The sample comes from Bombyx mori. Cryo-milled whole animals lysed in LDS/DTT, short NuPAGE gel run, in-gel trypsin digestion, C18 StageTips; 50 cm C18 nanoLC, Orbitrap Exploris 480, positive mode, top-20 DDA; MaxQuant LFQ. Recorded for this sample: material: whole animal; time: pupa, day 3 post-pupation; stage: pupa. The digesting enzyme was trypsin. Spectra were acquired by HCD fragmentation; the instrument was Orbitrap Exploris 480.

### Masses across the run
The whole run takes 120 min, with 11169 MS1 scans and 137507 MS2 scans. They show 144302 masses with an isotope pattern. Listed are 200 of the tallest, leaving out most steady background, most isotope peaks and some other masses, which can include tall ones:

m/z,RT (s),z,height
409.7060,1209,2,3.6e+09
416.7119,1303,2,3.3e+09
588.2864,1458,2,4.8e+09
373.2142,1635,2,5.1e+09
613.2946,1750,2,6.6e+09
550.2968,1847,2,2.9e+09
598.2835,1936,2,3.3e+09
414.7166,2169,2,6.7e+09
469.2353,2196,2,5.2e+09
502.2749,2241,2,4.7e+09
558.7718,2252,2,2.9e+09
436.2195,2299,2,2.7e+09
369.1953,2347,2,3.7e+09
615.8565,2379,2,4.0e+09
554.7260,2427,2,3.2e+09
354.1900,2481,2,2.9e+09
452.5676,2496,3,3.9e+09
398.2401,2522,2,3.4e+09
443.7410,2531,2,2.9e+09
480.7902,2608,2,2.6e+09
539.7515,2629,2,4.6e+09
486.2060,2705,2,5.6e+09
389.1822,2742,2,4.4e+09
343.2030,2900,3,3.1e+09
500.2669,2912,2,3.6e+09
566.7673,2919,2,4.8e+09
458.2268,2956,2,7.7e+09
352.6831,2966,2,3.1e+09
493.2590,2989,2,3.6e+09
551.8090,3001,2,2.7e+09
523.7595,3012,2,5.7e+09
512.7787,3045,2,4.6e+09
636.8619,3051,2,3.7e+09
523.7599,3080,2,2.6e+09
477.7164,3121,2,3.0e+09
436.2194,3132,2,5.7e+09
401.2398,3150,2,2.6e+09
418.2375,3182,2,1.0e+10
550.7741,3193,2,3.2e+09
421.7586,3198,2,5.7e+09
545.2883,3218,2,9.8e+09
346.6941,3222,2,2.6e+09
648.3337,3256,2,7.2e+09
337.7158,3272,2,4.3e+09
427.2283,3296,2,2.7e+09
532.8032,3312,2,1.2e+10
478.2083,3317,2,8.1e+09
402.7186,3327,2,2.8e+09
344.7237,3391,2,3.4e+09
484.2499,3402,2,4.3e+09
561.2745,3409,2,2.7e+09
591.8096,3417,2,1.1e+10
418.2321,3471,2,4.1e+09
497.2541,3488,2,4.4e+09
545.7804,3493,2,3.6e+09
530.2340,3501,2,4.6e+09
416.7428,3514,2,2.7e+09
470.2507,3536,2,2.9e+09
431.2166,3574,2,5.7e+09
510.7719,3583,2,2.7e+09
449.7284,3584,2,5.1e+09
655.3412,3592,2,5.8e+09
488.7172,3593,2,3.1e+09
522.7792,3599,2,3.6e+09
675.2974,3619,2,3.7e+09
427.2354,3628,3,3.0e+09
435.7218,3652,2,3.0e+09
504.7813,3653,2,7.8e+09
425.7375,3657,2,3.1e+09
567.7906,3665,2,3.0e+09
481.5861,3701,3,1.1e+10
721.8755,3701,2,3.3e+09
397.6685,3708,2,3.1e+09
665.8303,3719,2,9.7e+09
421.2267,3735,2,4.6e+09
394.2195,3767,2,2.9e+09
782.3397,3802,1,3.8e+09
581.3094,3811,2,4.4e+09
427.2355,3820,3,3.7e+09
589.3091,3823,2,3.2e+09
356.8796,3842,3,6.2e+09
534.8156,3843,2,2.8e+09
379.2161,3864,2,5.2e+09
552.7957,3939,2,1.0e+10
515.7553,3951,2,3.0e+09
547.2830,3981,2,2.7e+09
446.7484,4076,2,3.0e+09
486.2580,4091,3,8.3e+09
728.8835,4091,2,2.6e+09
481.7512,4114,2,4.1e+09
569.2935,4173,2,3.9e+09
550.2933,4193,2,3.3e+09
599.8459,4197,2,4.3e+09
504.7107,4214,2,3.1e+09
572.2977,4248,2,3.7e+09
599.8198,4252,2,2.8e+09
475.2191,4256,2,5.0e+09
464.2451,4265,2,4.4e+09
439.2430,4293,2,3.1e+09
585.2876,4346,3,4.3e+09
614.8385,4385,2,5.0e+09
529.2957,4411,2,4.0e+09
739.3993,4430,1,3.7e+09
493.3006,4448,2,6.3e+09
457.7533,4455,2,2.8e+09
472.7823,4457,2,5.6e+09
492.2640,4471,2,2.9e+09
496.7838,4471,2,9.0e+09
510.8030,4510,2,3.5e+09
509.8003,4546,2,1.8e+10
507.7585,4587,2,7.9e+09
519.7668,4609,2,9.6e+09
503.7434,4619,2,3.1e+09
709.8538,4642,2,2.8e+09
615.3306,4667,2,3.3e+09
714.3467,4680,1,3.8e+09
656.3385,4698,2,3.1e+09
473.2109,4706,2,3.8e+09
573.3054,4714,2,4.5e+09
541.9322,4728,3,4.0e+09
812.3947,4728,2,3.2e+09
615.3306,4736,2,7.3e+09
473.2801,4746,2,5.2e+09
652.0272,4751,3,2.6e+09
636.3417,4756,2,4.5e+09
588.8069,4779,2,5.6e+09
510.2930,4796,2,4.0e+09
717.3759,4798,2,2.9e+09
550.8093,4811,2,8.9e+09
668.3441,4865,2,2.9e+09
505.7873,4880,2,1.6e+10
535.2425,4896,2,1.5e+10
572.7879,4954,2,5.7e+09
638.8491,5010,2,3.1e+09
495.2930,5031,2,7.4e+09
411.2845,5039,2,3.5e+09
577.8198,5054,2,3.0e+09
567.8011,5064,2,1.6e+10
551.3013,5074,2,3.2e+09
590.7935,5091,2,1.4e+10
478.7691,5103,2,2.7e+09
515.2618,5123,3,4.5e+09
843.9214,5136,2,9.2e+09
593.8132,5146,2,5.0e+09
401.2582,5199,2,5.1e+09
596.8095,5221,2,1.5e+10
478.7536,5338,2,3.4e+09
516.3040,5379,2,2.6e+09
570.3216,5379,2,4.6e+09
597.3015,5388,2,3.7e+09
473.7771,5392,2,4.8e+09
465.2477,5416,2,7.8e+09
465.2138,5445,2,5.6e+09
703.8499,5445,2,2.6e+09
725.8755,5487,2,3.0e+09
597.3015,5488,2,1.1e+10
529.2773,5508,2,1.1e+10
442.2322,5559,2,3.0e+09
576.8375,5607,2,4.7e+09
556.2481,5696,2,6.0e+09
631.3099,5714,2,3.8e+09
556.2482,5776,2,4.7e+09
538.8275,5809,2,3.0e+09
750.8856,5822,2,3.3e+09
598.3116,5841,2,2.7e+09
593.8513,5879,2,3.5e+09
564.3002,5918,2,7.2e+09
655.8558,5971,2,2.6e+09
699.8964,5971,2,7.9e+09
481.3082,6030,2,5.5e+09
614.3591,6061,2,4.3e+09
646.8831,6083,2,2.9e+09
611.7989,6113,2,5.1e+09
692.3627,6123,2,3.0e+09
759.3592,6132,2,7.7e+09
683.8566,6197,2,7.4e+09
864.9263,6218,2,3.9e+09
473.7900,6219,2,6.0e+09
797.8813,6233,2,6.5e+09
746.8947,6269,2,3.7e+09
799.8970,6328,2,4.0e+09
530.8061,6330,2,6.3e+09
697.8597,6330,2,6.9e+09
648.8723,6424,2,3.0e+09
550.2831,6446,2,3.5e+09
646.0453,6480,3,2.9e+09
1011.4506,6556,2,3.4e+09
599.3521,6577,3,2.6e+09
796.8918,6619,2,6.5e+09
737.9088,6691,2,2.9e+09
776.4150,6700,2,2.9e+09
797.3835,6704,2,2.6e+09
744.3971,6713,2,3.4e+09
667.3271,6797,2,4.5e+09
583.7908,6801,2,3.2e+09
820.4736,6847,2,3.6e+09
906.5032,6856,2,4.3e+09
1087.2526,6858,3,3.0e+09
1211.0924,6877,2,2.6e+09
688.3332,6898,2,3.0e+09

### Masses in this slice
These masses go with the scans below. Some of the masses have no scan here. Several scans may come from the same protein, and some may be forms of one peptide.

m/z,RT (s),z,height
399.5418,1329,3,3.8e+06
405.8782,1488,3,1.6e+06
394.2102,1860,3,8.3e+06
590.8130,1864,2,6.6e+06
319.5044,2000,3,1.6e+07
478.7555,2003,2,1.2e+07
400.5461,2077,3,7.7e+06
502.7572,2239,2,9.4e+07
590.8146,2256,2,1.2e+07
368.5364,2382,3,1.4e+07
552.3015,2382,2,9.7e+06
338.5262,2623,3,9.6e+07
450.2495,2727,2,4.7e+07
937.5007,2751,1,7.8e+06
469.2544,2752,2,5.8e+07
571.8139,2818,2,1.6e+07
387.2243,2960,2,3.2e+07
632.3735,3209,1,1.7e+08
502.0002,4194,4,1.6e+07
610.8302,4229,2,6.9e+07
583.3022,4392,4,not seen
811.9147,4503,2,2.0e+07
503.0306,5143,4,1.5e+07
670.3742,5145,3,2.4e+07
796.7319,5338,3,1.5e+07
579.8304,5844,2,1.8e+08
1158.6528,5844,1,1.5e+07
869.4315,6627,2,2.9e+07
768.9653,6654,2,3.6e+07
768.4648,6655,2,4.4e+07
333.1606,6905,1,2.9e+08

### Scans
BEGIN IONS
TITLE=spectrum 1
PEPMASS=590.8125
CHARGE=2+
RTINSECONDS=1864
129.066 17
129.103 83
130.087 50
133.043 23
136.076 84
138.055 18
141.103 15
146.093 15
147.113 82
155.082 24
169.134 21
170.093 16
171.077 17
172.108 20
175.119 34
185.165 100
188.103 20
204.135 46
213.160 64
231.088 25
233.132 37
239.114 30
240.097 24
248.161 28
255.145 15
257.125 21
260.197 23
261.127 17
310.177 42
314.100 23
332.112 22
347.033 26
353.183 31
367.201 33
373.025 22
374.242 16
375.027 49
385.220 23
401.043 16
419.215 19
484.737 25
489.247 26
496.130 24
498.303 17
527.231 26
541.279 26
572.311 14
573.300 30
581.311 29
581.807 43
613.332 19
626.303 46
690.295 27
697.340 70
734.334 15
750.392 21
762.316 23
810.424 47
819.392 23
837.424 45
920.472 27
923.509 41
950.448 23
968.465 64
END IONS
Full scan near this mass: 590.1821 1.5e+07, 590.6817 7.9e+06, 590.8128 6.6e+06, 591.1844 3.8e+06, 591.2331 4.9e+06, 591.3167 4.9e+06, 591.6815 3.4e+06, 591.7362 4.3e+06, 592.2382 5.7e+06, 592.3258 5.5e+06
Suggested sequence: VLMSHDIHTK
Estimated confidence: almost certain
Other contenders: none
From: Phosphotriesterase-related protein (100526775, E5LAN2)
Identified fragments: 185.165 (a2), 129.103 (y1-H2O), 147.113 (y1), 968.465 (y8), 213.160 (b2), 130.087 (y1-NH3), 837.424 (y7), 581.807 (precursor-H2O 2+), 248.161 (y2), 541.279 (y9 2+), 484.737 (y8 2+), 950.448 (y8-H2O), 385.220 (y3), 750.392 (y6), 419.215 (y7 2+), 613.332 (y5), 498.303 (y4)
Looks chimeric with: QQLLAHANER/2 at m/z 590.32, with 175.119 (y1), 257.125 (b2), 626.303 (y5), 697.340 (y6), 810.424 (y7), 923.509 (y8)

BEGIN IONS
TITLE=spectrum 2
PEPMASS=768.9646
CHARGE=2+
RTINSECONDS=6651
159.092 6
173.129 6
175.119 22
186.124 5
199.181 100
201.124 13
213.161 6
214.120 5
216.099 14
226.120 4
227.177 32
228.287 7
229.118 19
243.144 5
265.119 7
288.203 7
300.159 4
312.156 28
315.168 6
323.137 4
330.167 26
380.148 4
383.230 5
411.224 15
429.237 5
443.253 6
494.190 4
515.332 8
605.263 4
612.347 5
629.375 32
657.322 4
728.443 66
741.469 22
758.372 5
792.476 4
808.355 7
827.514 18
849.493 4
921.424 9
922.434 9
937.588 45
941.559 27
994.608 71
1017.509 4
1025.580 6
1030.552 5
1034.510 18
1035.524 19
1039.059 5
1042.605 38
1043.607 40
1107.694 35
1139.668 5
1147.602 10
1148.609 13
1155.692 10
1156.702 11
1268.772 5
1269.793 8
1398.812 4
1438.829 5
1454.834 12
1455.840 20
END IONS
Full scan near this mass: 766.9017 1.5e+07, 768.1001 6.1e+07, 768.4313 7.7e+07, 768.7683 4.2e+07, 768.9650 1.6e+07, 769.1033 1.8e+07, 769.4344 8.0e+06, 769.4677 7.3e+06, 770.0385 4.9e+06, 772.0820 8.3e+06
Suggested sequence: VETVLGPVPISVLGR via the M+1 peak
Estimated confidence: almost certain
Other contenders: none
From: Phosphotriesterase-related protein (100526775, E5LAN2)
Identified fragments: 994.608 (y10), 937.588 (y9), 1107.694 (y11), 312.156 (b3-H2O), 330.167 (b3), 175.119 (y1), 741.469 (y7), 229.118 (b2), 411.224 (b4-H2O), 201.124 (a2), 443.253 (ETVL internal), 429.237 (b4)

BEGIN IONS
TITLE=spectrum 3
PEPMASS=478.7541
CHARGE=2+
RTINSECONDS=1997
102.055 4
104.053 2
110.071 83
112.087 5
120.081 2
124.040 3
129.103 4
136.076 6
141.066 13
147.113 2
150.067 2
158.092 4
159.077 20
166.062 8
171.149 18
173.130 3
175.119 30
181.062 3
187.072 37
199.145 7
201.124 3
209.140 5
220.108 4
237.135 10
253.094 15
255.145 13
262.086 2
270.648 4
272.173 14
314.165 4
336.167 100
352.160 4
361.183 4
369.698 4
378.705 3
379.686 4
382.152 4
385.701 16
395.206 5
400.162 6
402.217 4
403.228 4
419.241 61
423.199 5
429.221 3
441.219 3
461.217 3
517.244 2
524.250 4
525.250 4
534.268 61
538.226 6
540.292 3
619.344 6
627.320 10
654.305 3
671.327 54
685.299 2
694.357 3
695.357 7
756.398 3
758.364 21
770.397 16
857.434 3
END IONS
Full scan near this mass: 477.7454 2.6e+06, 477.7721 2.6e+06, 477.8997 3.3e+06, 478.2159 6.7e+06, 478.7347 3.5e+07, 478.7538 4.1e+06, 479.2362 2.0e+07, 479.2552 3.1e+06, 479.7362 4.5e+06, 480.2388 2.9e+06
Suggested sequence: VVMSHLDR
Estimated confidence: almost certain
Other contenders: none
From: Phosphotriesterase-related protein (100526775, E5LAN2)
Identified fragments: 110.071 (immonium H), 175.119 (y1), 758.364 (y6), 171.149 (a2), 627.320 (y5), 199.145 (b2), 112.087 (immonium R-NH3), 314.165 (y5 2+), 158.092 (y1-NH3), 379.686 (y6 2+), 403.228 (y3), 270.648 (y4 2+), 540.292 (y4), 857.434 (y7), 429.221 (y7 2+), 104.053 (immonium M)
Looks chimeric with: GEVHDFPR/2 at m/z 478.73, with 187.072 (b2), 272.173 (y2), 419.241 (y3), 423.199 (b4), 534.268 (y4), 538.226 (b5), 671.327 (y5), 685.299 (b6), 770.397 (y6)

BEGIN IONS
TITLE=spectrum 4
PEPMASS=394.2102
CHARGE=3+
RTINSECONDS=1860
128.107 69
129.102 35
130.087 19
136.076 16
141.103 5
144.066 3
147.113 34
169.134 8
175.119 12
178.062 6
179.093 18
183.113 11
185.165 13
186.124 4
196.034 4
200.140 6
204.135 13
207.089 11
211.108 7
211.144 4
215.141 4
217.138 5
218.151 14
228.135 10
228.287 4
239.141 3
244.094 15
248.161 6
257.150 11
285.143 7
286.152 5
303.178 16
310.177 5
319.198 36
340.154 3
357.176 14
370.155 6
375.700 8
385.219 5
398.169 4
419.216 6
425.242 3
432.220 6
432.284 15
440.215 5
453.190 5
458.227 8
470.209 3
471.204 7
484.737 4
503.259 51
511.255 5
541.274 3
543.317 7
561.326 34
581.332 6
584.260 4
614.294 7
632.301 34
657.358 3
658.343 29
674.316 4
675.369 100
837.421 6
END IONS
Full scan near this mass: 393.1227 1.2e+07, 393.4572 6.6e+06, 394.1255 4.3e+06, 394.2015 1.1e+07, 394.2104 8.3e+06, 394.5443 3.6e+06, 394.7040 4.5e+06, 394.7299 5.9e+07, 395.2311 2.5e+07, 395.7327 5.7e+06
The same neutral mass as scan 1, at another charge and at about the same time. Shared peaks include that scan's y1, y2, y3, y7, y7 2+, y8 2+ and y9 2+.
Suggested sequence: VLMSHDIHTK
Estimated confidence: highly likely
Other contenders: none
From: Phosphotriesterase-related protein (100526775, E5LAN2)
Identified fragments: 129.102 (y1-H2O), 147.113 (y1), 130.087 (y1-NH3), 185.165 (a2), 375.700 (y6 2+), 458.227 (b8-H2O 2+), 837.421 (y7), 419.216 (y7 2+), 248.161 (y2), 385.219 (y3), 484.737 (y8 2+), 541.274 (y9 2+)
Looks chimeric with: INEITAK/2 at m/z 394.73, with 218.151 (y2), 228.135 (b2), 319.198 (y3), 357.176 (b3), 432.284 (y4), 561.326 (y5), 675.369 (y6)

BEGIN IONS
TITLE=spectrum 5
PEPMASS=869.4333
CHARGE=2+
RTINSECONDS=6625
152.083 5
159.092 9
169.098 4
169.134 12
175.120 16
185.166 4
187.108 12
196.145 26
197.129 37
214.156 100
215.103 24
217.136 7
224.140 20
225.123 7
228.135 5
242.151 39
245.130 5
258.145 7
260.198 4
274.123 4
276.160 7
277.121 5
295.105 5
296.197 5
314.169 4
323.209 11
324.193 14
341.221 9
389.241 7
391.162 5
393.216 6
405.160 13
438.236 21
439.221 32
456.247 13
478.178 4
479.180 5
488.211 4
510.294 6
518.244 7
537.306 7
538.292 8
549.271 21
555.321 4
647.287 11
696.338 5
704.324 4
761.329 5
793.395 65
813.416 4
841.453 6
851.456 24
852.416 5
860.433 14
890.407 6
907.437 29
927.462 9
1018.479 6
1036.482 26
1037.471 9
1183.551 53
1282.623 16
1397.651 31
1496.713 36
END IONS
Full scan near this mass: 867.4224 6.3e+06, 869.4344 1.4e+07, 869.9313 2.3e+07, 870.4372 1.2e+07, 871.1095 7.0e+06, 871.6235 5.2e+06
Suggested sequence: QIVDVFENPFC(+57.02)LEK
Estimated confidence: almost certain
Other contenders: none
From: Phosphotriesterase-related protein (100526775, E5LAN2)
Identified fragments: 214.156 (a2), 793.395 (y6), 1183.551 (y9), 242.151 (b2), 1496.713 (y12), 439.221 (b4-NH3), 1397.651 (y11), 907.437 (y7), 1036.482 (y8), 215.103 (VD internal), 549.271 (y4), 438.236 (b4-H2O), 224.140 (b2-H2O), 1282.623 (y10), 860.433 (precursor-H2O 2+), 324.193 (b3-NH3), 456.247 (b4), 405.160 (PFC(+57.02) internal), 187.108 (VD-CO internal), 647.287 (PFC(+57.02)LE internal), 323.209 (b3-H2O), 341.221 (b3), 927.462 (b8-H2O), 538.292 (b5-NH3), 225.123 (b2-NH3), 518.244 (PFC(+57.02)L internal), 217.136 (PF-CO internal), 258.145 (y2-H2O), 389.241 (y3), 276.160 (y2), 537.306 (b5-H2O), 1018.479 (y8-H2O), 890.407 (y7-NH3), 391.162 (FEN internal), 245.130 (PF internal), 696.338 (y5), 277.121 (FE internal), 813.416 (b7-H2O), 555.321 (b5), 274.123 (C(+57.02)L internal)

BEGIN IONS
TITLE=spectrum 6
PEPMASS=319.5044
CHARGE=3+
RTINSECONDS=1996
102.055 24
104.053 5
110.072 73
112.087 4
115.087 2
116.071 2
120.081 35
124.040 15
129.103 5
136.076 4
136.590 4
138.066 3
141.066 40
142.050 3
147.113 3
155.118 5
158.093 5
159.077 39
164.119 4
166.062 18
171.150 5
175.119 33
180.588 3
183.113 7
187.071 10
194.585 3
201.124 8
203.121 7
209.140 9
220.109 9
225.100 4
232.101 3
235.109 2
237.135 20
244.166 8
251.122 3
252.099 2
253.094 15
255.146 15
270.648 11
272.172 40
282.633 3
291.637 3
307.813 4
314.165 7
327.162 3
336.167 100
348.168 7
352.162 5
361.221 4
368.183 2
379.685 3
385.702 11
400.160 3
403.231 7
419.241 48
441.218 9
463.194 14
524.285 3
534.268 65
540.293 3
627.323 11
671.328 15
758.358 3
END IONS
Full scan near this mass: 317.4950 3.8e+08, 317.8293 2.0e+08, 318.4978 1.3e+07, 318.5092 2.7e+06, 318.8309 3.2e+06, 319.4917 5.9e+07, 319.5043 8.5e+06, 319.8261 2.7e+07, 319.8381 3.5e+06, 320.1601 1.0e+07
The same neutral mass as scan 3, at another charge and at about the same time. The peaks in common include that scan's y1, y3, y4, y4 2+, y5, y5 2+, y6 and y6 2+.
Suggested sequence: VVMSHLDR
Estimated confidence: almost certain
Other contenders: none
From: Phosphotriesterase-related protein (100526775, E5LAN2)
Identified fragments: 110.072 (immonium H), 175.119 (y1), 627.323 (y5), 270.648 (y4 2+), 314.165 (y5 2+), 403.231 (y3), 171.150 (a2), 104.053 (immonium M), 158.093 (y1-NH3), 112.087 (immonium R-NH3), 540.293 (y4), 758.358 (y6), 379.685 (y6 2+)

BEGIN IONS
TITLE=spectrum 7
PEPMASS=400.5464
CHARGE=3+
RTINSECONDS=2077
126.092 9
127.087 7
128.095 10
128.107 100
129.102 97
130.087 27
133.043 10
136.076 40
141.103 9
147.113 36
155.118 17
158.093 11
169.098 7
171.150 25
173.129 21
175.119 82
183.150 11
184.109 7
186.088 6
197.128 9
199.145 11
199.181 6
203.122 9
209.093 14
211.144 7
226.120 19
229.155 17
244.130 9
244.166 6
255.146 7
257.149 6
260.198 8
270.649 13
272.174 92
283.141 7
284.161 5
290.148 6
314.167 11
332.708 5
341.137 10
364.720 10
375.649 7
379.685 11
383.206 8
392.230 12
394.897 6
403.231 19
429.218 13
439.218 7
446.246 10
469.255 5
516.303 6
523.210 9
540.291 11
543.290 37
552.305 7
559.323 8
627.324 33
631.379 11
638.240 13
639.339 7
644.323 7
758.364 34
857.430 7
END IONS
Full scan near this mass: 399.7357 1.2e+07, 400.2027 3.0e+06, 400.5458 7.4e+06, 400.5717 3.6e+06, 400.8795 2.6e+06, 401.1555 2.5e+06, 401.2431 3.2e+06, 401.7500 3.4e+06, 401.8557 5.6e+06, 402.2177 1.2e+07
Against scan 3, the neutral mass is about 243.12 Da heavier. Shared peaks include scan 3's y4, y4 2+, y5, y5 2+, y6, y6 2+, y7 and y7 2+.
Suggested sequence: DKVVMSHLDR
Estimated confidence: almost certain
Other contenders: none
From: Phosphotriesterase-related protein (100526775, E5LAN2)
Identified fragments: 175.119 (y1), 758.364 (y6), 627.324 (y5), 403.231 (y3), 226.120 (b2-H2O), 429.218 (y7 2+), 270.649 (y4 2+), 314.167 (y5 2+), 379.685 (y6 2+), 158.093 (y1-NH3), 540.291 (y4), 244.130 (b2), 857.430 (y7), 290.148 (y2)

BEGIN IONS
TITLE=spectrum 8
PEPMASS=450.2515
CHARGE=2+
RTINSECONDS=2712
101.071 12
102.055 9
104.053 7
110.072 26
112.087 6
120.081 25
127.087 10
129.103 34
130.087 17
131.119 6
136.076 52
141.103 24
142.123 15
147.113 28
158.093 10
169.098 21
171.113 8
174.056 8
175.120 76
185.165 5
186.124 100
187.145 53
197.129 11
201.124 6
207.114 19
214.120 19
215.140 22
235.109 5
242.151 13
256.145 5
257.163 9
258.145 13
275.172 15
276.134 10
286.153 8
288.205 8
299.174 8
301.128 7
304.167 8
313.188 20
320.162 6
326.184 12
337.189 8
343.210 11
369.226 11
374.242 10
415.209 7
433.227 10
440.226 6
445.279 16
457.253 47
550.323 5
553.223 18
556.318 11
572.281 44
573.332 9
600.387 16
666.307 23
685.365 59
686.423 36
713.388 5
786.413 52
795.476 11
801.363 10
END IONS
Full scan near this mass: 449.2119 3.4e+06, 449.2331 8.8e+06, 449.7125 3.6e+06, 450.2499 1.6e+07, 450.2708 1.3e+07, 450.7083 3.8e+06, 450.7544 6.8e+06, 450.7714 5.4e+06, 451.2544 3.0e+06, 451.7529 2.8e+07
Suggested sequence: ITIDNPAR
Estimated confidence: almost certain
Other contenders: none
From: Phosphotriesterase-related protein (100526775, E5LAN2)
Identified fragments: 175.120 (y1), 685.365 (y6), 187.145 (a2), 786.413 (y7), 457.253 (y4), 572.281 (y5), 215.140 (b2), 326.184 (y3-NH3), 197.129 (b2-H2O), 343.210 (y3), 158.093 (y1-NH3), 440.226 (y4-NH3), 112.087 (immonium R-NH3)

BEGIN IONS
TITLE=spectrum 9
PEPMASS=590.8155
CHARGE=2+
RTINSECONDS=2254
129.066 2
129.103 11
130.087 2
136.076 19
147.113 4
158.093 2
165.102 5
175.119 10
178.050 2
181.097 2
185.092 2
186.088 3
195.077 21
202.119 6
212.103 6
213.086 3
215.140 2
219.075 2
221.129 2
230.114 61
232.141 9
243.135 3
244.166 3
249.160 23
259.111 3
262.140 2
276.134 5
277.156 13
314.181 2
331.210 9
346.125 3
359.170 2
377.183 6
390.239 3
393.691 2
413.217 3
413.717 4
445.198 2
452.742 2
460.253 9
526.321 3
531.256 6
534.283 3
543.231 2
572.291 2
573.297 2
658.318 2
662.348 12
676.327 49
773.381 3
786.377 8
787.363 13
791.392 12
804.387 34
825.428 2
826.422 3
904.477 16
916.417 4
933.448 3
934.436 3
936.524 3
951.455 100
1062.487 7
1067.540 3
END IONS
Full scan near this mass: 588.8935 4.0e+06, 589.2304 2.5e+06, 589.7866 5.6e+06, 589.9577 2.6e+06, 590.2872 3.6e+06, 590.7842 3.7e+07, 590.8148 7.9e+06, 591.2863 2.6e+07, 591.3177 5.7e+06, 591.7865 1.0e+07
Suggested sequence: LYLEAGGSKDK
Estimated confidence: almost certain
Other contenders: none
From: Phosphotriesterase-related protein (100526775, E5LAN2)
Identified fragments: 249.160 (a2), 136.076 (immonium Y), 904.477 (y9), 277.156 (b2), 662.348 (y7), 791.392 (b8), 129.103 (y1-H2O), 460.253 (b9 2+), 147.113 (y1), 773.381 (b8-H2O), 186.088 (AGG internal), 1067.540 (y10), 390.239 (b3), 130.087 (y1-NH3), 573.297 (y6-H2O), 452.742 (y9 2+), 262.140 (y2)
Looks chimeric with: TQFQSEEVGR/2 at m/z 590.78, with 175.119 (y1), 230.114 (b2), 232.141 (y2), 331.210 (y3), 377.183 (b3), 676.327 (y6), 804.387 (y7), 951.455 (y8)

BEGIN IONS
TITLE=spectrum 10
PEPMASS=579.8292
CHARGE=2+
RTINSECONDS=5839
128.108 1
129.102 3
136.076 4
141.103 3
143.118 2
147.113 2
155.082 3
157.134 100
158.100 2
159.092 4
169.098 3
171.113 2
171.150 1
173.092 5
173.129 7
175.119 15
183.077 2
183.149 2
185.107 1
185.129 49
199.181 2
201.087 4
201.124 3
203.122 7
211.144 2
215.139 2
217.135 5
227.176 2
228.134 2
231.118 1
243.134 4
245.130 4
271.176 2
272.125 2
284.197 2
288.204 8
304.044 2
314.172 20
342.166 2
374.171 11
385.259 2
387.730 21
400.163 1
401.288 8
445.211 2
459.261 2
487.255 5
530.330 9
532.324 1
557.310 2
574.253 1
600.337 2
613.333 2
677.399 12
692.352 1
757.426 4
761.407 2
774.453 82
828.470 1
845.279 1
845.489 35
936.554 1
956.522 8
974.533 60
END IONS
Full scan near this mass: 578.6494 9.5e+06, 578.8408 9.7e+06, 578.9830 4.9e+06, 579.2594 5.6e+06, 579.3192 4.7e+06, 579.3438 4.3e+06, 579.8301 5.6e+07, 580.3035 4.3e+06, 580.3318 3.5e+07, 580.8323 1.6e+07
Suggested sequence: AIEAPFEIIR
Estimated confidence: almost certain
Other contenders: none
From: Phosphotriesterase-related protein (100526775, E5LAN2)
Identified fragments: 157.134 (a2), 774.453 (y6), 974.533 (y8), 185.129 (b2), 845.489 (y7), 387.730 (y6 2+), 314.172 (b3), 175.119 (y1), 677.399 (y5), 374.171 (PFE internal), 530.330 (y4), 401.288 (y3), 956.522 (y8-H2O), 288.204 (y2), 217.135 (PF-CO internal), 173.092 (EA-CO internal), 487.255 (PFEI internal), 243.134 (IE internal), 245.130 (PF internal), 201.087 (EA internal), 757.426 (y6-NH3), 169.098 (AP internal), 141.103 (AP-CO internal), 199.181 (II-CO internal), 183.077 (EA-H2O internal), 215.139 (IE-CO internal), 445.211 (EAPF internal), 600.337 (PFEII internal), 271.176 (y2-NH3), 227.176 (II internal), 828.470 (y7-NH3)

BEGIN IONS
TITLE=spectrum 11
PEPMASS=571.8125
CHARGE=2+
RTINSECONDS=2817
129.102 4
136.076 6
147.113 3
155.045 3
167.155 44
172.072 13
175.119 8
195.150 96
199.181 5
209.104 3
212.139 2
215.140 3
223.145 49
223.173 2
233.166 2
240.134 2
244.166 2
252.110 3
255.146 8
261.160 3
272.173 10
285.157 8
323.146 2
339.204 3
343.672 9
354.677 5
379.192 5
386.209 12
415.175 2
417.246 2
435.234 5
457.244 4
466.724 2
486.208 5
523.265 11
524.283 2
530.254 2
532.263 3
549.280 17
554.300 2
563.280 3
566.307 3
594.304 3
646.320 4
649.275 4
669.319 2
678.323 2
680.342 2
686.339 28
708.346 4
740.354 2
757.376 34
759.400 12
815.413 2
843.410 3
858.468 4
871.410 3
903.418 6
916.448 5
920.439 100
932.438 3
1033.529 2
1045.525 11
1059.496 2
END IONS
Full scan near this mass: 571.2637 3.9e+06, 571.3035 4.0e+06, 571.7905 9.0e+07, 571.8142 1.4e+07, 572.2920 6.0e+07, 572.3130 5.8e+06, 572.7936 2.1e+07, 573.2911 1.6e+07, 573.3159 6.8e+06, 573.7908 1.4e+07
Suggested sequence: GNLVLNDQAAK
Estimated confidence: highly likely
Other contenders: none
From: Phosphotriesterase-related protein (100526775, E5LAN2)
Identified fragments: 172.072 (b2), 759.400 (y7), 285.157 (b3), 858.468 (y8), 129.102 (y1-H2O), 646.320 (y6), 155.045 (b2-NH3), 147.113 (y1), 417.246 (y4)

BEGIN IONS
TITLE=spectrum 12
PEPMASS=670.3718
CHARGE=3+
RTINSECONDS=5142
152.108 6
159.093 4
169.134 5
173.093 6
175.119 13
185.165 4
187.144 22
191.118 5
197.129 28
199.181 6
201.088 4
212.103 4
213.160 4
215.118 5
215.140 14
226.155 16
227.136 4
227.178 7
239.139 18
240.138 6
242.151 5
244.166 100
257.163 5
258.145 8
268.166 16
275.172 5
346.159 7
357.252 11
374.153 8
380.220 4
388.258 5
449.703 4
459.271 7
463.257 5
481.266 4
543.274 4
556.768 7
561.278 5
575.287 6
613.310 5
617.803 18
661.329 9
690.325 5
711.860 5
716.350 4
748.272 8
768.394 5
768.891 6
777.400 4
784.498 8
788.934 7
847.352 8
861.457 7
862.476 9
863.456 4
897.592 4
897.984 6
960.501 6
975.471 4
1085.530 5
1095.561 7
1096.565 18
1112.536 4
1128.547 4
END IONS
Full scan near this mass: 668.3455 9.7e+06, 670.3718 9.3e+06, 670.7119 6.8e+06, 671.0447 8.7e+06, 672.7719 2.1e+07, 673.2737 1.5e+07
Suggested sequence: LTAFGGHGYAHIINTVLPK
Estimated confidence: almost certain
Other contenders: none
From: Phosphotriesterase-related protein (100526775, E5LAN2)
Identified fragments: 244.166 (y2), 197.129 (b2-H2O), 187.144 (a2), 226.155 (y2-H2O), 268.166 (b3-H2O), 215.140 (b2), 357.252 (y3), 862.476 (y16 2+), 784.498 (y7), 227.178 (II internal), 788.934 (y15 2+), 556.768 (b11 2+), 199.181 (II-CO internal), 897.984 (y17 2+), 768.891 (b15-NH3 2+), 173.093 (TA internal), 768.394 (b15-H2O 2+), 613.310 (b12 2+), 897.592 (y8), 185.165 (VL-CO internal), 975.471 (b10), 777.400 (b15 2+), 227.136 (y2-NH3), 1112.536 (b11), 213.160 (VL internal)

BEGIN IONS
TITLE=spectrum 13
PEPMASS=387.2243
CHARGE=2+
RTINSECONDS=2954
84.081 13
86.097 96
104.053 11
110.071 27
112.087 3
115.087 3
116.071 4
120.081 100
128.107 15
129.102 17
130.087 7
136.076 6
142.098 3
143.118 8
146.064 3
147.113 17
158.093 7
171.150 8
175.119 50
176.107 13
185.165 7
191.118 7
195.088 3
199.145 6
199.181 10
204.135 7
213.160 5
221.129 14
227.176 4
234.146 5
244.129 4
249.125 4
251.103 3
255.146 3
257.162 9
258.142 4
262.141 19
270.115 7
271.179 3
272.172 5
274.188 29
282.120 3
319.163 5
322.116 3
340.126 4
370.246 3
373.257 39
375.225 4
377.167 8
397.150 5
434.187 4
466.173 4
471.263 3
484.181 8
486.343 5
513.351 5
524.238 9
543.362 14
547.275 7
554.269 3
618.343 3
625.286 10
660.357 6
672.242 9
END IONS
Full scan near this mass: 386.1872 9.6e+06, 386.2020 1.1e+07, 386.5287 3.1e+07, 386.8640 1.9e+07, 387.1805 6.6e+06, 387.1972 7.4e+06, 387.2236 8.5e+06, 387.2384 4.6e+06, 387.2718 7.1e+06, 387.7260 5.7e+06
Suggested sequence: LLIDDGK
Estimated confidence: almost certain
Other contenders: none
From: Phosphotriesterase-related protein (100526775, E5LAN2)
Identified fragments: 86.097 (immonium L/I), 129.102 (y1-H2O), 147.113 (y1), 84.081 (immonium K-NH3), 199.181 (a2), 204.135 (y2), 547.275 (y5), 130.087 (y1-NH3), 660.357 (y6), 319.163 (y3), 434.187 (y4), 227.176 (b2)
Looks chimeric with: DSHGSMGLVVR/3 at m/z 386.53, with 175.119 (y1), 274.188 (y2), 340.126 (b3), 373.257 (y3), 397.150 (b4), 484.181 (b5), 486.343 (y4), 543.362 (y5), 672.242 (b7)

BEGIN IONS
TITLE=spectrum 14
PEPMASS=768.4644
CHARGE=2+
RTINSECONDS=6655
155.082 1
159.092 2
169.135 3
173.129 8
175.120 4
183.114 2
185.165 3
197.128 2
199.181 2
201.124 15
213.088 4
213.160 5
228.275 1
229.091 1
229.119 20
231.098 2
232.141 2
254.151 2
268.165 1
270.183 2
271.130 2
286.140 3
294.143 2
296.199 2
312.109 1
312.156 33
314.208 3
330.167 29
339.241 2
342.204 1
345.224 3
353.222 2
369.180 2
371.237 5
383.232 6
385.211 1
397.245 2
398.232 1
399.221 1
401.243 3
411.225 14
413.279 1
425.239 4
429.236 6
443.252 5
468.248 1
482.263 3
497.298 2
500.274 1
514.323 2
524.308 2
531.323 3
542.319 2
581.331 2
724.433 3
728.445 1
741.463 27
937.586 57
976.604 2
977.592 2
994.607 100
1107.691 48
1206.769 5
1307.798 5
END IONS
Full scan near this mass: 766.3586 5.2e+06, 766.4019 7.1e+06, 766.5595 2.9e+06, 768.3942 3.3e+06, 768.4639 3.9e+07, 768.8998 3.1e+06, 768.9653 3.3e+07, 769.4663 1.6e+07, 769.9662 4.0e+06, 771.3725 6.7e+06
Suggested sequence: VETVLGPVPISVLGR
Estimated confidence: almost certain
Other contenders: none
From: Phosphotriesterase-related protein (100526775, E5LAN2)
Identified fragments: 994.607 (y10), 937.586 (y9), 1107.691 (y11), 312.156 (b3-H2O), 330.167 (b3), 741.463 (y7), 229.119 (b2), 201.124 (a2), 411.225 (b4-H2O), 429.236 (b4), 443.252 (ETVL internal), 1206.769 (y12), 1307.798 (y13), 213.160 (VL internal), 371.237 (y7 2+), 213.088 (ET-H2O internal), 175.120 (y1), 169.135 (PV-CO internal), 531.323 (y5), 185.165 (VL-CO internal), 401.243 (a4), 724.433 (y7-NH3), 314.208 (TVL internal), 345.224 (y3), 581.331 (b6-H2O), 524.308 (b5-H2O), 514.323 (a5), 197.128 (PV internal), 397.245 (VPIS internal), 232.141 (y2), 254.151 (GPV internal), 270.183 (VLG internal), 542.319 (b5), 296.199 (TVL-H2O internal), 231.098 (ET internal), 976.604 (y10-H2O), 155.082 (GP internal), 268.165 (LGP internal), 413.279 (ISVL internal)

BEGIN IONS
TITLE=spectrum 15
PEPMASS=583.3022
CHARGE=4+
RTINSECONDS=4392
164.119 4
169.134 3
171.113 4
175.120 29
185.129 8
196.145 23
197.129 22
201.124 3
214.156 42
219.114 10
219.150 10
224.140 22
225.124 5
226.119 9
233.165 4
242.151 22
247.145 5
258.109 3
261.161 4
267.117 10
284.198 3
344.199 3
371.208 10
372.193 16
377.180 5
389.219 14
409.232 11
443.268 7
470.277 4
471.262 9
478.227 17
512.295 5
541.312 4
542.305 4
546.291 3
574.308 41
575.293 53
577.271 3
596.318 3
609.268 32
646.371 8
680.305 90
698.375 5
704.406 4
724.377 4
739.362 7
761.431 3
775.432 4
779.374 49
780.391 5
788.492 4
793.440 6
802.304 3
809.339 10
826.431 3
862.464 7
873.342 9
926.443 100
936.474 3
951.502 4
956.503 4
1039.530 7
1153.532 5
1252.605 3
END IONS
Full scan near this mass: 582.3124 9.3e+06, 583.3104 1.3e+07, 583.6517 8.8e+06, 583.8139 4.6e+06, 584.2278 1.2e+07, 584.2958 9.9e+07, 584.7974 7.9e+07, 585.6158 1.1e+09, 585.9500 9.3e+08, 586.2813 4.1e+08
Suggested sequence: AIVAAGELQPQVGC(+57.02)GVSFHPHR
Estimated confidence: highly likely
Other contenders: none
From: Phosphotriesterase-related protein (100526775, E5LAN2)
Identified fragments: 175.120 (y1), 409.232 (y3), 185.129 (b2), 739.362 (y13 2+), 780.391 (y6), 1153.532 (y10), 1252.605 (y11), 936.474 (y8), 577.271 (y10 2+), 284.198 (b3), 546.291 (y4)

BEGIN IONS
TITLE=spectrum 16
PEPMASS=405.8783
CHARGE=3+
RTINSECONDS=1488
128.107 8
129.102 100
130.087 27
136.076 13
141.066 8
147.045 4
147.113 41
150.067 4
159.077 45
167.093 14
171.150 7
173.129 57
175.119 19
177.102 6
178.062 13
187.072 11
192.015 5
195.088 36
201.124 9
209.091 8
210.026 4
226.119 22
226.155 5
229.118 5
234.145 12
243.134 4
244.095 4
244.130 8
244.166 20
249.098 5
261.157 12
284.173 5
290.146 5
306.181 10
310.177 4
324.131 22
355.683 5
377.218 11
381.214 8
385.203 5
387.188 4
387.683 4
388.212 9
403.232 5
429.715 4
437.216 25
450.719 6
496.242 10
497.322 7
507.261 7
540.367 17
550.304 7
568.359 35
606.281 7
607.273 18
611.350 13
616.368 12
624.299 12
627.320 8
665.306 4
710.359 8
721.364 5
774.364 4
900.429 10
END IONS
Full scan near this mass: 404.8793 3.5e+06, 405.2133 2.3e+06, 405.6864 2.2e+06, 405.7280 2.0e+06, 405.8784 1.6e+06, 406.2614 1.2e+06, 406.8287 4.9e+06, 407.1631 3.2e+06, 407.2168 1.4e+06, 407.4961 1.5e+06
Against scan 7, this peptide measures about 16.00 Da heavier. Shared peaks include scan 7's b2, y1, y2, y3 and y5. Shifted by that mass, divided by the ion's charge: scan 7's y6 to 774.364, y6 2+ to 387.683, y7 2+ to 437.216.
Suggested sequence: DKVVM(+15.99)SHLDR
Estimated confidence: highly likely
Other contenders: none
From: Phosphotriesterase-related protein (100526775, E5LAN2)
Identified fragments: 437.216 (y7 2+), 226.119 (b2-H2O), 175.119 (y1), 244.130 (b2), 627.320 (y5), 710.359 (y6-CH4SO), 290.146 (y2), 403.232 (y3), 355.683 (y6-CH4SO 2+), 387.683 (y6 2+), 774.364 (y6)

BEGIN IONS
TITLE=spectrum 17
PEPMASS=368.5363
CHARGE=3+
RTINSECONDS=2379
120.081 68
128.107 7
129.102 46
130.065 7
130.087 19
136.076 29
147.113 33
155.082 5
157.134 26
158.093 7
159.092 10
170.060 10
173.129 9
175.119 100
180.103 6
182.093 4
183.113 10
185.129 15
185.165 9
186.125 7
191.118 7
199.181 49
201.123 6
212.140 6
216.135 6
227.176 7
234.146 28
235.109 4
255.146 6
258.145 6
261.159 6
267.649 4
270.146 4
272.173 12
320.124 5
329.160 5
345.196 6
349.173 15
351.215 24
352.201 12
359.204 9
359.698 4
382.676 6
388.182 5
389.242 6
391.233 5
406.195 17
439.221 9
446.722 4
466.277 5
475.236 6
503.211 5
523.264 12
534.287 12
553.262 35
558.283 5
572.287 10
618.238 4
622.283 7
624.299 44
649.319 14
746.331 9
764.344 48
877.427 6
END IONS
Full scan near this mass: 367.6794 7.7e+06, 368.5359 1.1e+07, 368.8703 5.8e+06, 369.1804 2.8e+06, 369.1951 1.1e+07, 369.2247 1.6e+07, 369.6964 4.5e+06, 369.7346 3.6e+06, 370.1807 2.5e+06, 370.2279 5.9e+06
Compared with scan 13, this peptide measures about 330.15 Da heavier. The peaks in common include that scan's b2 and y1. Shifted by that mass: that scan's y2 to 534.287 (y5 here), y3 to 649.319 (y6 here), y4 to 764.344 (y7 here), y5 to 877.427 (y8 here).
Suggested sequence: LLIDDGKSDK
Estimated confidence: highly likely
Other contenders: none
From: Phosphotriesterase-related protein (100526775, E5LAN2)
Identified fragments: 199.181 (a2), 764.344 (y7), 129.102 (y1-H2O), 147.113 (y1), 130.087 (y1-NH3), 349.173 (y3), 649.319 (y6), 534.287 (y5), 746.331 (y7-H2O), 439.221 (y8 2+), 227.176 (b2), 382.676 (y7 2+), 877.427 (y8), 388.182 (DGKS internal), 267.649 (y5 2+)

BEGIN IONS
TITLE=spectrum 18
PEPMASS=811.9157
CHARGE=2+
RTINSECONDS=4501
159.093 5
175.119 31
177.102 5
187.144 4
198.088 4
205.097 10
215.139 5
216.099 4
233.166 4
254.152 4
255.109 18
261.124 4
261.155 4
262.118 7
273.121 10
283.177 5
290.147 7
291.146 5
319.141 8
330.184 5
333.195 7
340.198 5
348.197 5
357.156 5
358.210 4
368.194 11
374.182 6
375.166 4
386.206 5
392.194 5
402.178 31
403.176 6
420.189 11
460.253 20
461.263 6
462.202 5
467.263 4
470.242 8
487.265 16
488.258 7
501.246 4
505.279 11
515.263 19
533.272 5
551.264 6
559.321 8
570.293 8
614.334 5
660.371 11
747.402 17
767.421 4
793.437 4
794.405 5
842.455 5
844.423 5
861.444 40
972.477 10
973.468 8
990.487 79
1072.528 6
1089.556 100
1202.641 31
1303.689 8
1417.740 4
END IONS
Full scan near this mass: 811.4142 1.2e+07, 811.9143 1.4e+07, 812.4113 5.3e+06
Suggested sequence: FGGGTIVENSTVGLDR via the M+1 peak
Estimated confidence: almost certain
Other contenders: none
From: Phosphotriesterase-related protein (100526775, E5LAN2)
Identified fragments: 1089.556 (y10), 990.487 (y9), 861.444 (y8), 402.178 (b5-H2O), 1202.641 (y11), 175.119 (y1), 460.253 (y4), 515.263 (b6-H2O), 747.402 (y7), 505.279 (a6), 660.371 (y6), 420.189 (b5), 205.097 (b2), 972.477 (y9-H2O), 273.121 (y2-NH3), 559.321 (y5), 973.468 (y9-NH3), 1303.689 (y12), 319.141 (b4), 290.147 (y2), 262.118 (b3), 1072.528 (y10-NH3), 392.194 (a5), 386.206 (y3-NH3), 177.102 (a2), 215.139 (TI internal), 614.334 (b7-H2O), 291.146 (a4), 533.272 (b6), 844.423 (y8-NH3), 187.144 (TI-CO internal), 216.099 (GGT internal), 198.088 (GGT-H2O internal), 1417.740 (y14)

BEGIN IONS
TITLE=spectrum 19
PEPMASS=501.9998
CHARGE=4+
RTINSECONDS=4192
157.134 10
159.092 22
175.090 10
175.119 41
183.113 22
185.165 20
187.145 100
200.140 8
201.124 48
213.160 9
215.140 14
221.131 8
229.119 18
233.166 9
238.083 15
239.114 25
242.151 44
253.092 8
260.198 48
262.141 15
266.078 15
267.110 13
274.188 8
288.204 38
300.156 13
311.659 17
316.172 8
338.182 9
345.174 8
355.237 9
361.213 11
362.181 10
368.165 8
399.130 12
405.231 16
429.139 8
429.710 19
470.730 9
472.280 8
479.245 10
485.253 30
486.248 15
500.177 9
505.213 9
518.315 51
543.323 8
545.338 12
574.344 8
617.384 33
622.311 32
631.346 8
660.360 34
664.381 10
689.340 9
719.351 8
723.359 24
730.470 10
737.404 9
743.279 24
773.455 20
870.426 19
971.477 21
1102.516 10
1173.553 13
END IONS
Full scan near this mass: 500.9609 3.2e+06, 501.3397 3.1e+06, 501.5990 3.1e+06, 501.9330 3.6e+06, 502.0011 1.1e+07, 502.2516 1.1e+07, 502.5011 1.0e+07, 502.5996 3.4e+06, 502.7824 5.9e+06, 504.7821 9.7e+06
Suggested sequence: TLTHEHLAMTFTHFYR
Estimated confidence: almost certain
Other contenders: none
From: Phosphotriesterase-related protein (100526775, E5LAN2)
Identified fragments: 187.145 (a2), 175.119 (y1), 622.311 (y4), 485.253 (y3), 723.359 (y5), 971.477 (y7), 870.426 (y6), 311.659 (y4 2+), 215.140 (b2), 1173.553 (y9), 362.181 (y5 2+), 1102.516 (y8), 338.182 (y2), 505.213 (THEH internal), 316.172 (LAM internal), 719.351 (b6)

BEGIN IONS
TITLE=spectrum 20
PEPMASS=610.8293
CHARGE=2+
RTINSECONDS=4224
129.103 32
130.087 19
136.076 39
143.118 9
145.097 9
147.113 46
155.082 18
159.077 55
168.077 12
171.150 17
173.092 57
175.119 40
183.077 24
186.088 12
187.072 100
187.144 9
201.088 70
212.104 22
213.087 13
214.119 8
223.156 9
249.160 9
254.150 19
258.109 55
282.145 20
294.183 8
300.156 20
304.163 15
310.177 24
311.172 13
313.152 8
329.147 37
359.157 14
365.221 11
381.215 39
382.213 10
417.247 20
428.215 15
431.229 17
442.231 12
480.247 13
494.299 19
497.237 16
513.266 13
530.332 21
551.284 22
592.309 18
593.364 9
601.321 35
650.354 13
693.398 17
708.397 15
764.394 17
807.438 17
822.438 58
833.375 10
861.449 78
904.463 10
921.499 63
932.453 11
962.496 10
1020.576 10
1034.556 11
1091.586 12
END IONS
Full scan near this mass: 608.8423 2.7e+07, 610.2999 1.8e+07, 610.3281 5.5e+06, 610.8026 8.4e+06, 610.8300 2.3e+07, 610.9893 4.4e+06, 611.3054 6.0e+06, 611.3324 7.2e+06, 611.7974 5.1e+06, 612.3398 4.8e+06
Suggested sequence: EAVVNDVIAYK
Estimated confidence: almost certain
Other contenders: none
From: Phosphotriesterase-related protein (100526775, E5LAN2)
Identified fragments: 201.088 (b2), 921.499 (y8), 822.438 (y7), 173.092 (a2), 147.113 (y1), 136.076 (immonium Y), 381.215 (y3), 329.147 (VND internal), 129.103 (y1-H2O), 310.177 (y2), 183.077 (b2-H2O), 282.145 (b3-H2O), 300.156 (b3), 130.087 (y1-NH3), 494.299 (y4), 428.215 (VVND internal), 708.397 (y6), 513.266 (b5), 442.231 (NDVI internal), 1020.576 (y9), 593.364 (y5)
Looks chimeric with: DAATPNVADAFK/2 at m/z 610.30, with 187.072 (b2), 258.109 (b3), 294.183 (y2), 359.157 (b4), 365.221 (y3), 480.247 (y4), 551.284 (y5), 650.354 (y6), 764.394 (y7), 861.449 (y8), 962.496 (y9)

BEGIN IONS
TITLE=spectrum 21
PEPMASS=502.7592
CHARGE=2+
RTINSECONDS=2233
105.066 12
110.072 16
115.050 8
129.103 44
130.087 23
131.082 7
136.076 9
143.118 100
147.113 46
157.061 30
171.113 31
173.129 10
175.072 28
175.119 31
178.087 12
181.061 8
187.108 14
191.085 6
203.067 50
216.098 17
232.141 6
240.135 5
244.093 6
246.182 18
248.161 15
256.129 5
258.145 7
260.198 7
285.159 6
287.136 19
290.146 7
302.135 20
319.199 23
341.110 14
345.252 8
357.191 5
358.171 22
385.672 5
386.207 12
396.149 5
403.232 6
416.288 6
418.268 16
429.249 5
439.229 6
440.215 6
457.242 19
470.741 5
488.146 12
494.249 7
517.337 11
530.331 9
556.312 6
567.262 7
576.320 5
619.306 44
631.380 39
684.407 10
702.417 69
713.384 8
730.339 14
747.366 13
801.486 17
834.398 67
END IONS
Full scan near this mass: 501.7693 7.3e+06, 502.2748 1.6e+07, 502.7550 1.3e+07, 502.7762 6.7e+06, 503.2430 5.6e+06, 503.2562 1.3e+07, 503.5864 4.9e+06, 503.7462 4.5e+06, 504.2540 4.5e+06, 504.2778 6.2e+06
Suggested sequence: GISQDTIDR
Estimated confidence: more likely than not
Other contenders: none
From: Phosphotriesterase-related protein (100526775, E5LAN2), if the peptide is right
Identified fragments: 143.118 (a2), 834.398 (y7), 619.306 (y5), 171.113 (b2), 175.119 (y1), 730.339 (y6-NH3), 747.366 (y6), 386.207 (b4), 290.146 (y2), 258.145 (b3), 403.232 (y3), 240.135 (b3-H2O)
Looks chimeric with: SDVATNAVVK/2 at m/z 502.27, with 147.113 (y1), 203.067 (b2), 246.182 (y2), 302.135 (b3), 345.252 (y3), 416.288 (y4), 530.331 (y5), 631.380 (y6), 702.417 (y7), 801.486 (y8)

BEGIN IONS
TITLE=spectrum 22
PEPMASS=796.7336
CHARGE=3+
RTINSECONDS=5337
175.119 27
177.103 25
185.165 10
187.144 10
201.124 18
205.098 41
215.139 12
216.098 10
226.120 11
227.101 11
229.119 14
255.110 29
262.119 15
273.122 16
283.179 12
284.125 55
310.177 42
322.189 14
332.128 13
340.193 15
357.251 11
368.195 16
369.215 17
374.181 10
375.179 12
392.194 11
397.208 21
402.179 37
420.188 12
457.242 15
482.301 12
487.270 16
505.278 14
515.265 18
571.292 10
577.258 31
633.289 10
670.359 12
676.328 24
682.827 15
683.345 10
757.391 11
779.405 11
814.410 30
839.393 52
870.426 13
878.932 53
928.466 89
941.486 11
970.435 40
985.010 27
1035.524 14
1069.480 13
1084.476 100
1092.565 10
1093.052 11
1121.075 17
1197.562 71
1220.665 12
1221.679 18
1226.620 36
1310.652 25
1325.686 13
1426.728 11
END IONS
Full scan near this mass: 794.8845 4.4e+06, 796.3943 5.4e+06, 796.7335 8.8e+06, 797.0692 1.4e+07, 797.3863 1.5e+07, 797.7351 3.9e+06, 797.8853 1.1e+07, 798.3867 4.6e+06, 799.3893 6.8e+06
Suggested sequence: FGGGTIVENSTVGLDRDVNFYK
Estimated confidence: almost certain
Other contenders: none
From: Phosphotriesterase-related protein (100526775, E5LAN2)
Identified fragments: 928.466 (y16 2+), 878.932 (y15 2+), 310.177 (y2), 205.098 (b2), 402.179 (b5-H2O), 1226.620 (y10), 814.410 (y14 2+), 985.010 (y17 2+), 177.103 (a2), 515.265 (b6-H2O), 1121.075 (y21 2+), 273.122 (GGGT internal), 457.242 (y3), 262.119 (b3), 1035.524 (y18 2+), 1325.686 (y11), 870.426 (y15-NH3 2+), 670.359 (y5), 420.188 (b5), 941.486 (y7), 757.391 (y13 2+), 1426.728 (y12), 392.194 (a5), 1092.565 (y20 2+), 571.292 (y4), 216.098 (GGT internal)

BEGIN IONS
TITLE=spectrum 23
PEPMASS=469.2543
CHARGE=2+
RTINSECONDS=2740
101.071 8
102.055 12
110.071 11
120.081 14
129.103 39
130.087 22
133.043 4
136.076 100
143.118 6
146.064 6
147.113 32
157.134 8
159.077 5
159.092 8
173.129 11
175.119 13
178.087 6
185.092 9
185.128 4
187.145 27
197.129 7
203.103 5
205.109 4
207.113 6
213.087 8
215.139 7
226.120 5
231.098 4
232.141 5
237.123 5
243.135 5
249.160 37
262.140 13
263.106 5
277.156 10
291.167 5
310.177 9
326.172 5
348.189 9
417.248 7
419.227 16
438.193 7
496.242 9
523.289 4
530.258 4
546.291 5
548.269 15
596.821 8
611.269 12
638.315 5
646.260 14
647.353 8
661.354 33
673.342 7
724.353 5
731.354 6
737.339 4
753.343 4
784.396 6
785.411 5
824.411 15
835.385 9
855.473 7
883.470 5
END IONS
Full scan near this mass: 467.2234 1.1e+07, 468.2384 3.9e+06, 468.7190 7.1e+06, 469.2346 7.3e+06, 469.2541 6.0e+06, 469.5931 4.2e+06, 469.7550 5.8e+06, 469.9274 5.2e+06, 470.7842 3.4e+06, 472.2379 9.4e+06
Against scan 9, this peptide measures about 243.12 Da lighter. The peaks in common include that scan's b2 and y1. Shifted by that mass: that scan's y7 to 419.227 (y5 here), y9 to 661.354 (y7 here), y10 to 824.411 (y8 here).
Suggested sequence: LYLEAGGSK
Estimated confidence: almost certain
Other contenders: none
From: Phosphotriesterase-related protein (100526775, E5LAN2)
Identified fragments: 136.076 (immonium Y), 129.103 (y1-H2O), 249.160 (a2), 661.354 (y7), 147.113 (y1), 130.087 (y1-NH3), 419.227 (y5), 548.269 (y6), 824.411 (y8), 102.055 (immonium E), 277.156 (b2), 348.189 (y4), 215.139 (LE-CO internal), 291.167 (y3), 243.135 (LE internal), 530.258 (y6-H2O)

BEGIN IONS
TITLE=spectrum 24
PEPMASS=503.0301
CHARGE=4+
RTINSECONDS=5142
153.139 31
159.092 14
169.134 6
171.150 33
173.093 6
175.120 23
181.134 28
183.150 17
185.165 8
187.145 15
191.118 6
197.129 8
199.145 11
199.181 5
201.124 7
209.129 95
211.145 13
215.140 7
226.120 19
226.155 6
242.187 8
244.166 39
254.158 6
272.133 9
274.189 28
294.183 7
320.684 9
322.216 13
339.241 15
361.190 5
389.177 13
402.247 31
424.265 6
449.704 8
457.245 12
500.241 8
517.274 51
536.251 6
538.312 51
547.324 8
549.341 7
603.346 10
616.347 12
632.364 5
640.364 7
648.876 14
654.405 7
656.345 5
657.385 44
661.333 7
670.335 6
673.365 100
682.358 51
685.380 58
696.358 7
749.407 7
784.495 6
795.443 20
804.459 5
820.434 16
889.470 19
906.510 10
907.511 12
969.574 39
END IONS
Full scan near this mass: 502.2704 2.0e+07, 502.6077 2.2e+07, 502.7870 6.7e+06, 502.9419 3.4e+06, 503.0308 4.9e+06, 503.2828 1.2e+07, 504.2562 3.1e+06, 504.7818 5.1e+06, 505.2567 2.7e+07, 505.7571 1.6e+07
The same neutral mass as scan 12, in a different charge state and at about the same time. The peaks in common include scan 12's b2, y2 and y7.
Suggested sequence: LTAFGGHGYAHIINTVLPK
Estimated confidence: about even
Other contenders: none
From: Phosphotriesterase-related protein (100526775, E5LAN2), if the peptide is right
Identified fragments: 244.166 (y2), 889.470 (y17-NH3 2+), 339.241 (y3-H2O), 187.145 (a2), 197.129 (b2-H2O), 215.140 (b2), 784.495 (y7), 226.155 (y2-H2O)
Looks chimeric with: RPIGNFFGVDLNR/3 at m/z 502.27, with 175.120 (y1), 402.247 (y3), 424.265 (b4), 517.274 (y4), 538.312 (b5), 673.365 (y6), 685.380 (b6), 820.434 (y7)

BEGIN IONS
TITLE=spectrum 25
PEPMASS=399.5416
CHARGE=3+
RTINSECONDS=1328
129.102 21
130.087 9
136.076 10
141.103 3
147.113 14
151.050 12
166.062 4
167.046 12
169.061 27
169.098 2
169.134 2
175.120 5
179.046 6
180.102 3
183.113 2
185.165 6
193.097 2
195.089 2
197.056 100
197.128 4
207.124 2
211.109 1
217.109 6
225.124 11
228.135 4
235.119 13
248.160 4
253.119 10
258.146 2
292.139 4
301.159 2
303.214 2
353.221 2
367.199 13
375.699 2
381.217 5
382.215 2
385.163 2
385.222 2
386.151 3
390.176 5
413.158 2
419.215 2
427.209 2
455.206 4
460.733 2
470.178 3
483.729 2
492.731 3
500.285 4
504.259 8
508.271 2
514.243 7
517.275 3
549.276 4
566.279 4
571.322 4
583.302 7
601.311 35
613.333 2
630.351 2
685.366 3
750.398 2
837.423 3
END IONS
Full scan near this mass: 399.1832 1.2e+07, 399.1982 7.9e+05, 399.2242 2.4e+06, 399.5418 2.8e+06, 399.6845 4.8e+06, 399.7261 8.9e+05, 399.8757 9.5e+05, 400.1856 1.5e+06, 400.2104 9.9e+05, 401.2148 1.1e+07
Against scan 1, the neutral mass is about 15.99 Da heavier. Recurring here: scan 1's y1, y2, y3, y5, y6, y7 and y7 2+. Shifted by that mass, divided by the ion's charge: that scan's y8 2+ to 492.731, y9 2+ to 549.276.
Suggested sequence: VLM(+15.99)SHDIHTK
Estimated confidence: highly likely
Other contenders: none
From: Phosphotriesterase-related protein (100526775, E5LAN2)
Identified fragments: 129.102 (y1-H2O), 147.113 (y1), 130.087 (y1-NH3), 185.165 (a2), 248.160 (y2), 566.279 (b5-H2O), 549.276 (y9 2+), 837.423 (y7), 492.731 (y8 2+), 517.275 (y9-CH4SO 2+), 460.733 (y8-CH4SO 2+), 419.215 (y7 2+), 375.699 (y6 2+), 483.729 (y8-H2O 2+), 385.222 (y3), 613.333 (y5), 750.398 (y6)

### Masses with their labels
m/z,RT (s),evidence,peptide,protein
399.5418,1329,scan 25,VLM(+15.99)SHDIHTK,Phosphotriesterase-related protein (E5LAN2)
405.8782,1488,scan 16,DKVVM(+15.99)SHLDR,Phosphotriesterase-related protein (E5LAN2)
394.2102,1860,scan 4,VLMSHDIHTK,Phosphotriesterase-related protein (E5LAN2)
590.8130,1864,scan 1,VLMSHDIHTK,Phosphotriesterase-related protein (E5LAN2)
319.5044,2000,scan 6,VVMSHLDR,Phosphotriesterase-related protein (E5LAN2)
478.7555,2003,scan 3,VVMSHLDR,Phosphotriesterase-related protein (E5LAN2)
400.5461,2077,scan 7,DKVVMSHLDR,Phosphotriesterase-related protein (E5LAN2)
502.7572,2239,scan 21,GISQDTIDR (uncertain),"Phosphotriesterase-related protein (E5LAN2), if the peptide is right"
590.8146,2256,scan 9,LYLEAGGSKDK,Phosphotriesterase-related protein (E5LAN2)
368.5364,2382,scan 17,LLIDDGKSDK,Phosphotriesterase-related protein (E5LAN2)
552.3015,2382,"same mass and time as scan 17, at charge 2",LLIDDGKSDK,Phosphotriesterase-related protein (E5LAN2)
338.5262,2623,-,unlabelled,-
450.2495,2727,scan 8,ITIDNPAR,Phosphotriesterase-related protein (E5LAN2)
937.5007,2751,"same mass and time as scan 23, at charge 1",LYLEAGGSK,Phosphotriesterase-related protein (E5LAN2)
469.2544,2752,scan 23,LYLEAGGSK,Phosphotriesterase-related protein (E5LAN2)
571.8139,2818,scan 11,GNLVLNDQAAK,Phosphotriesterase-related protein (E5LAN2)
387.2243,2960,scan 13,LLIDDGK,Phosphotriesterase-related protein (E5LAN2)
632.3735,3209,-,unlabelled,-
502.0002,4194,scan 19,TLTHEHLAMTFTHFYR,Phosphotriesterase-related protein (E5LAN2)
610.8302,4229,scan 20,EAVVNDVIAYK,Phosphotriesterase-related protein (E5LAN2)
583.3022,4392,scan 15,AIVAAGELQPQVGC(+57.02)GVSFHPHR,Phosphotriesterase-related protein (E5LAN2)
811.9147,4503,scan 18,FGGGTIVENSTVGLDR via the M+1 peak,Phosphotriesterase-related protein (E5LAN2)
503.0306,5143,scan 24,LTAFGGHGYAHIINTVLPK (uncertain),"Phosphotriesterase-related protein (E5LAN2), if the peptide is right"
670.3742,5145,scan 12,LTAFGGHGYAHIINTVLPK,Phosphotriesterase-related protein (E5LAN2)
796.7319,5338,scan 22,FGGGTIVENSTVGLDRDVNFYK,Phosphotriesterase-related protein (E5LAN2)
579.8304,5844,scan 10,AIEAPFEIIR,Phosphotriesterase-related protein (E5LAN2)
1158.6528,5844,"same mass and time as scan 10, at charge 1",AIEAPFEIIR,Phosphotriesterase-related protein (E5LAN2)
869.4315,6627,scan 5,QIVDVFENPFC(+57.02)LEK,Phosphotriesterase-related protein (E5LAN2)
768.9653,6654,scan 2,VETVLGPVPISVLGR via the M+1 peak,Phosphotriesterase-related protein (E5LAN2)
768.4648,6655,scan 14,VETVLGPVPISVLGR,Phosphotriesterase-related protein (E5LAN2)
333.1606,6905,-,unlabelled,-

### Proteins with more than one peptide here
- Scans 1, 2, 3, 4, 5, 6, 7, 8, 9, 10, 11, 12, 13, 14, 15, 16, 17, 18, 19, 20, 22, 23 and 25: 18 peptides of Phosphotriesterase-related protein (100526775, E5LAN2). These scans cover residues 5-35, 40-53, 66-87, 89-110, 183-233, 283-302, 305-323 and 337-344 of its 350 residues. Scans 21 and 24 may belong here too.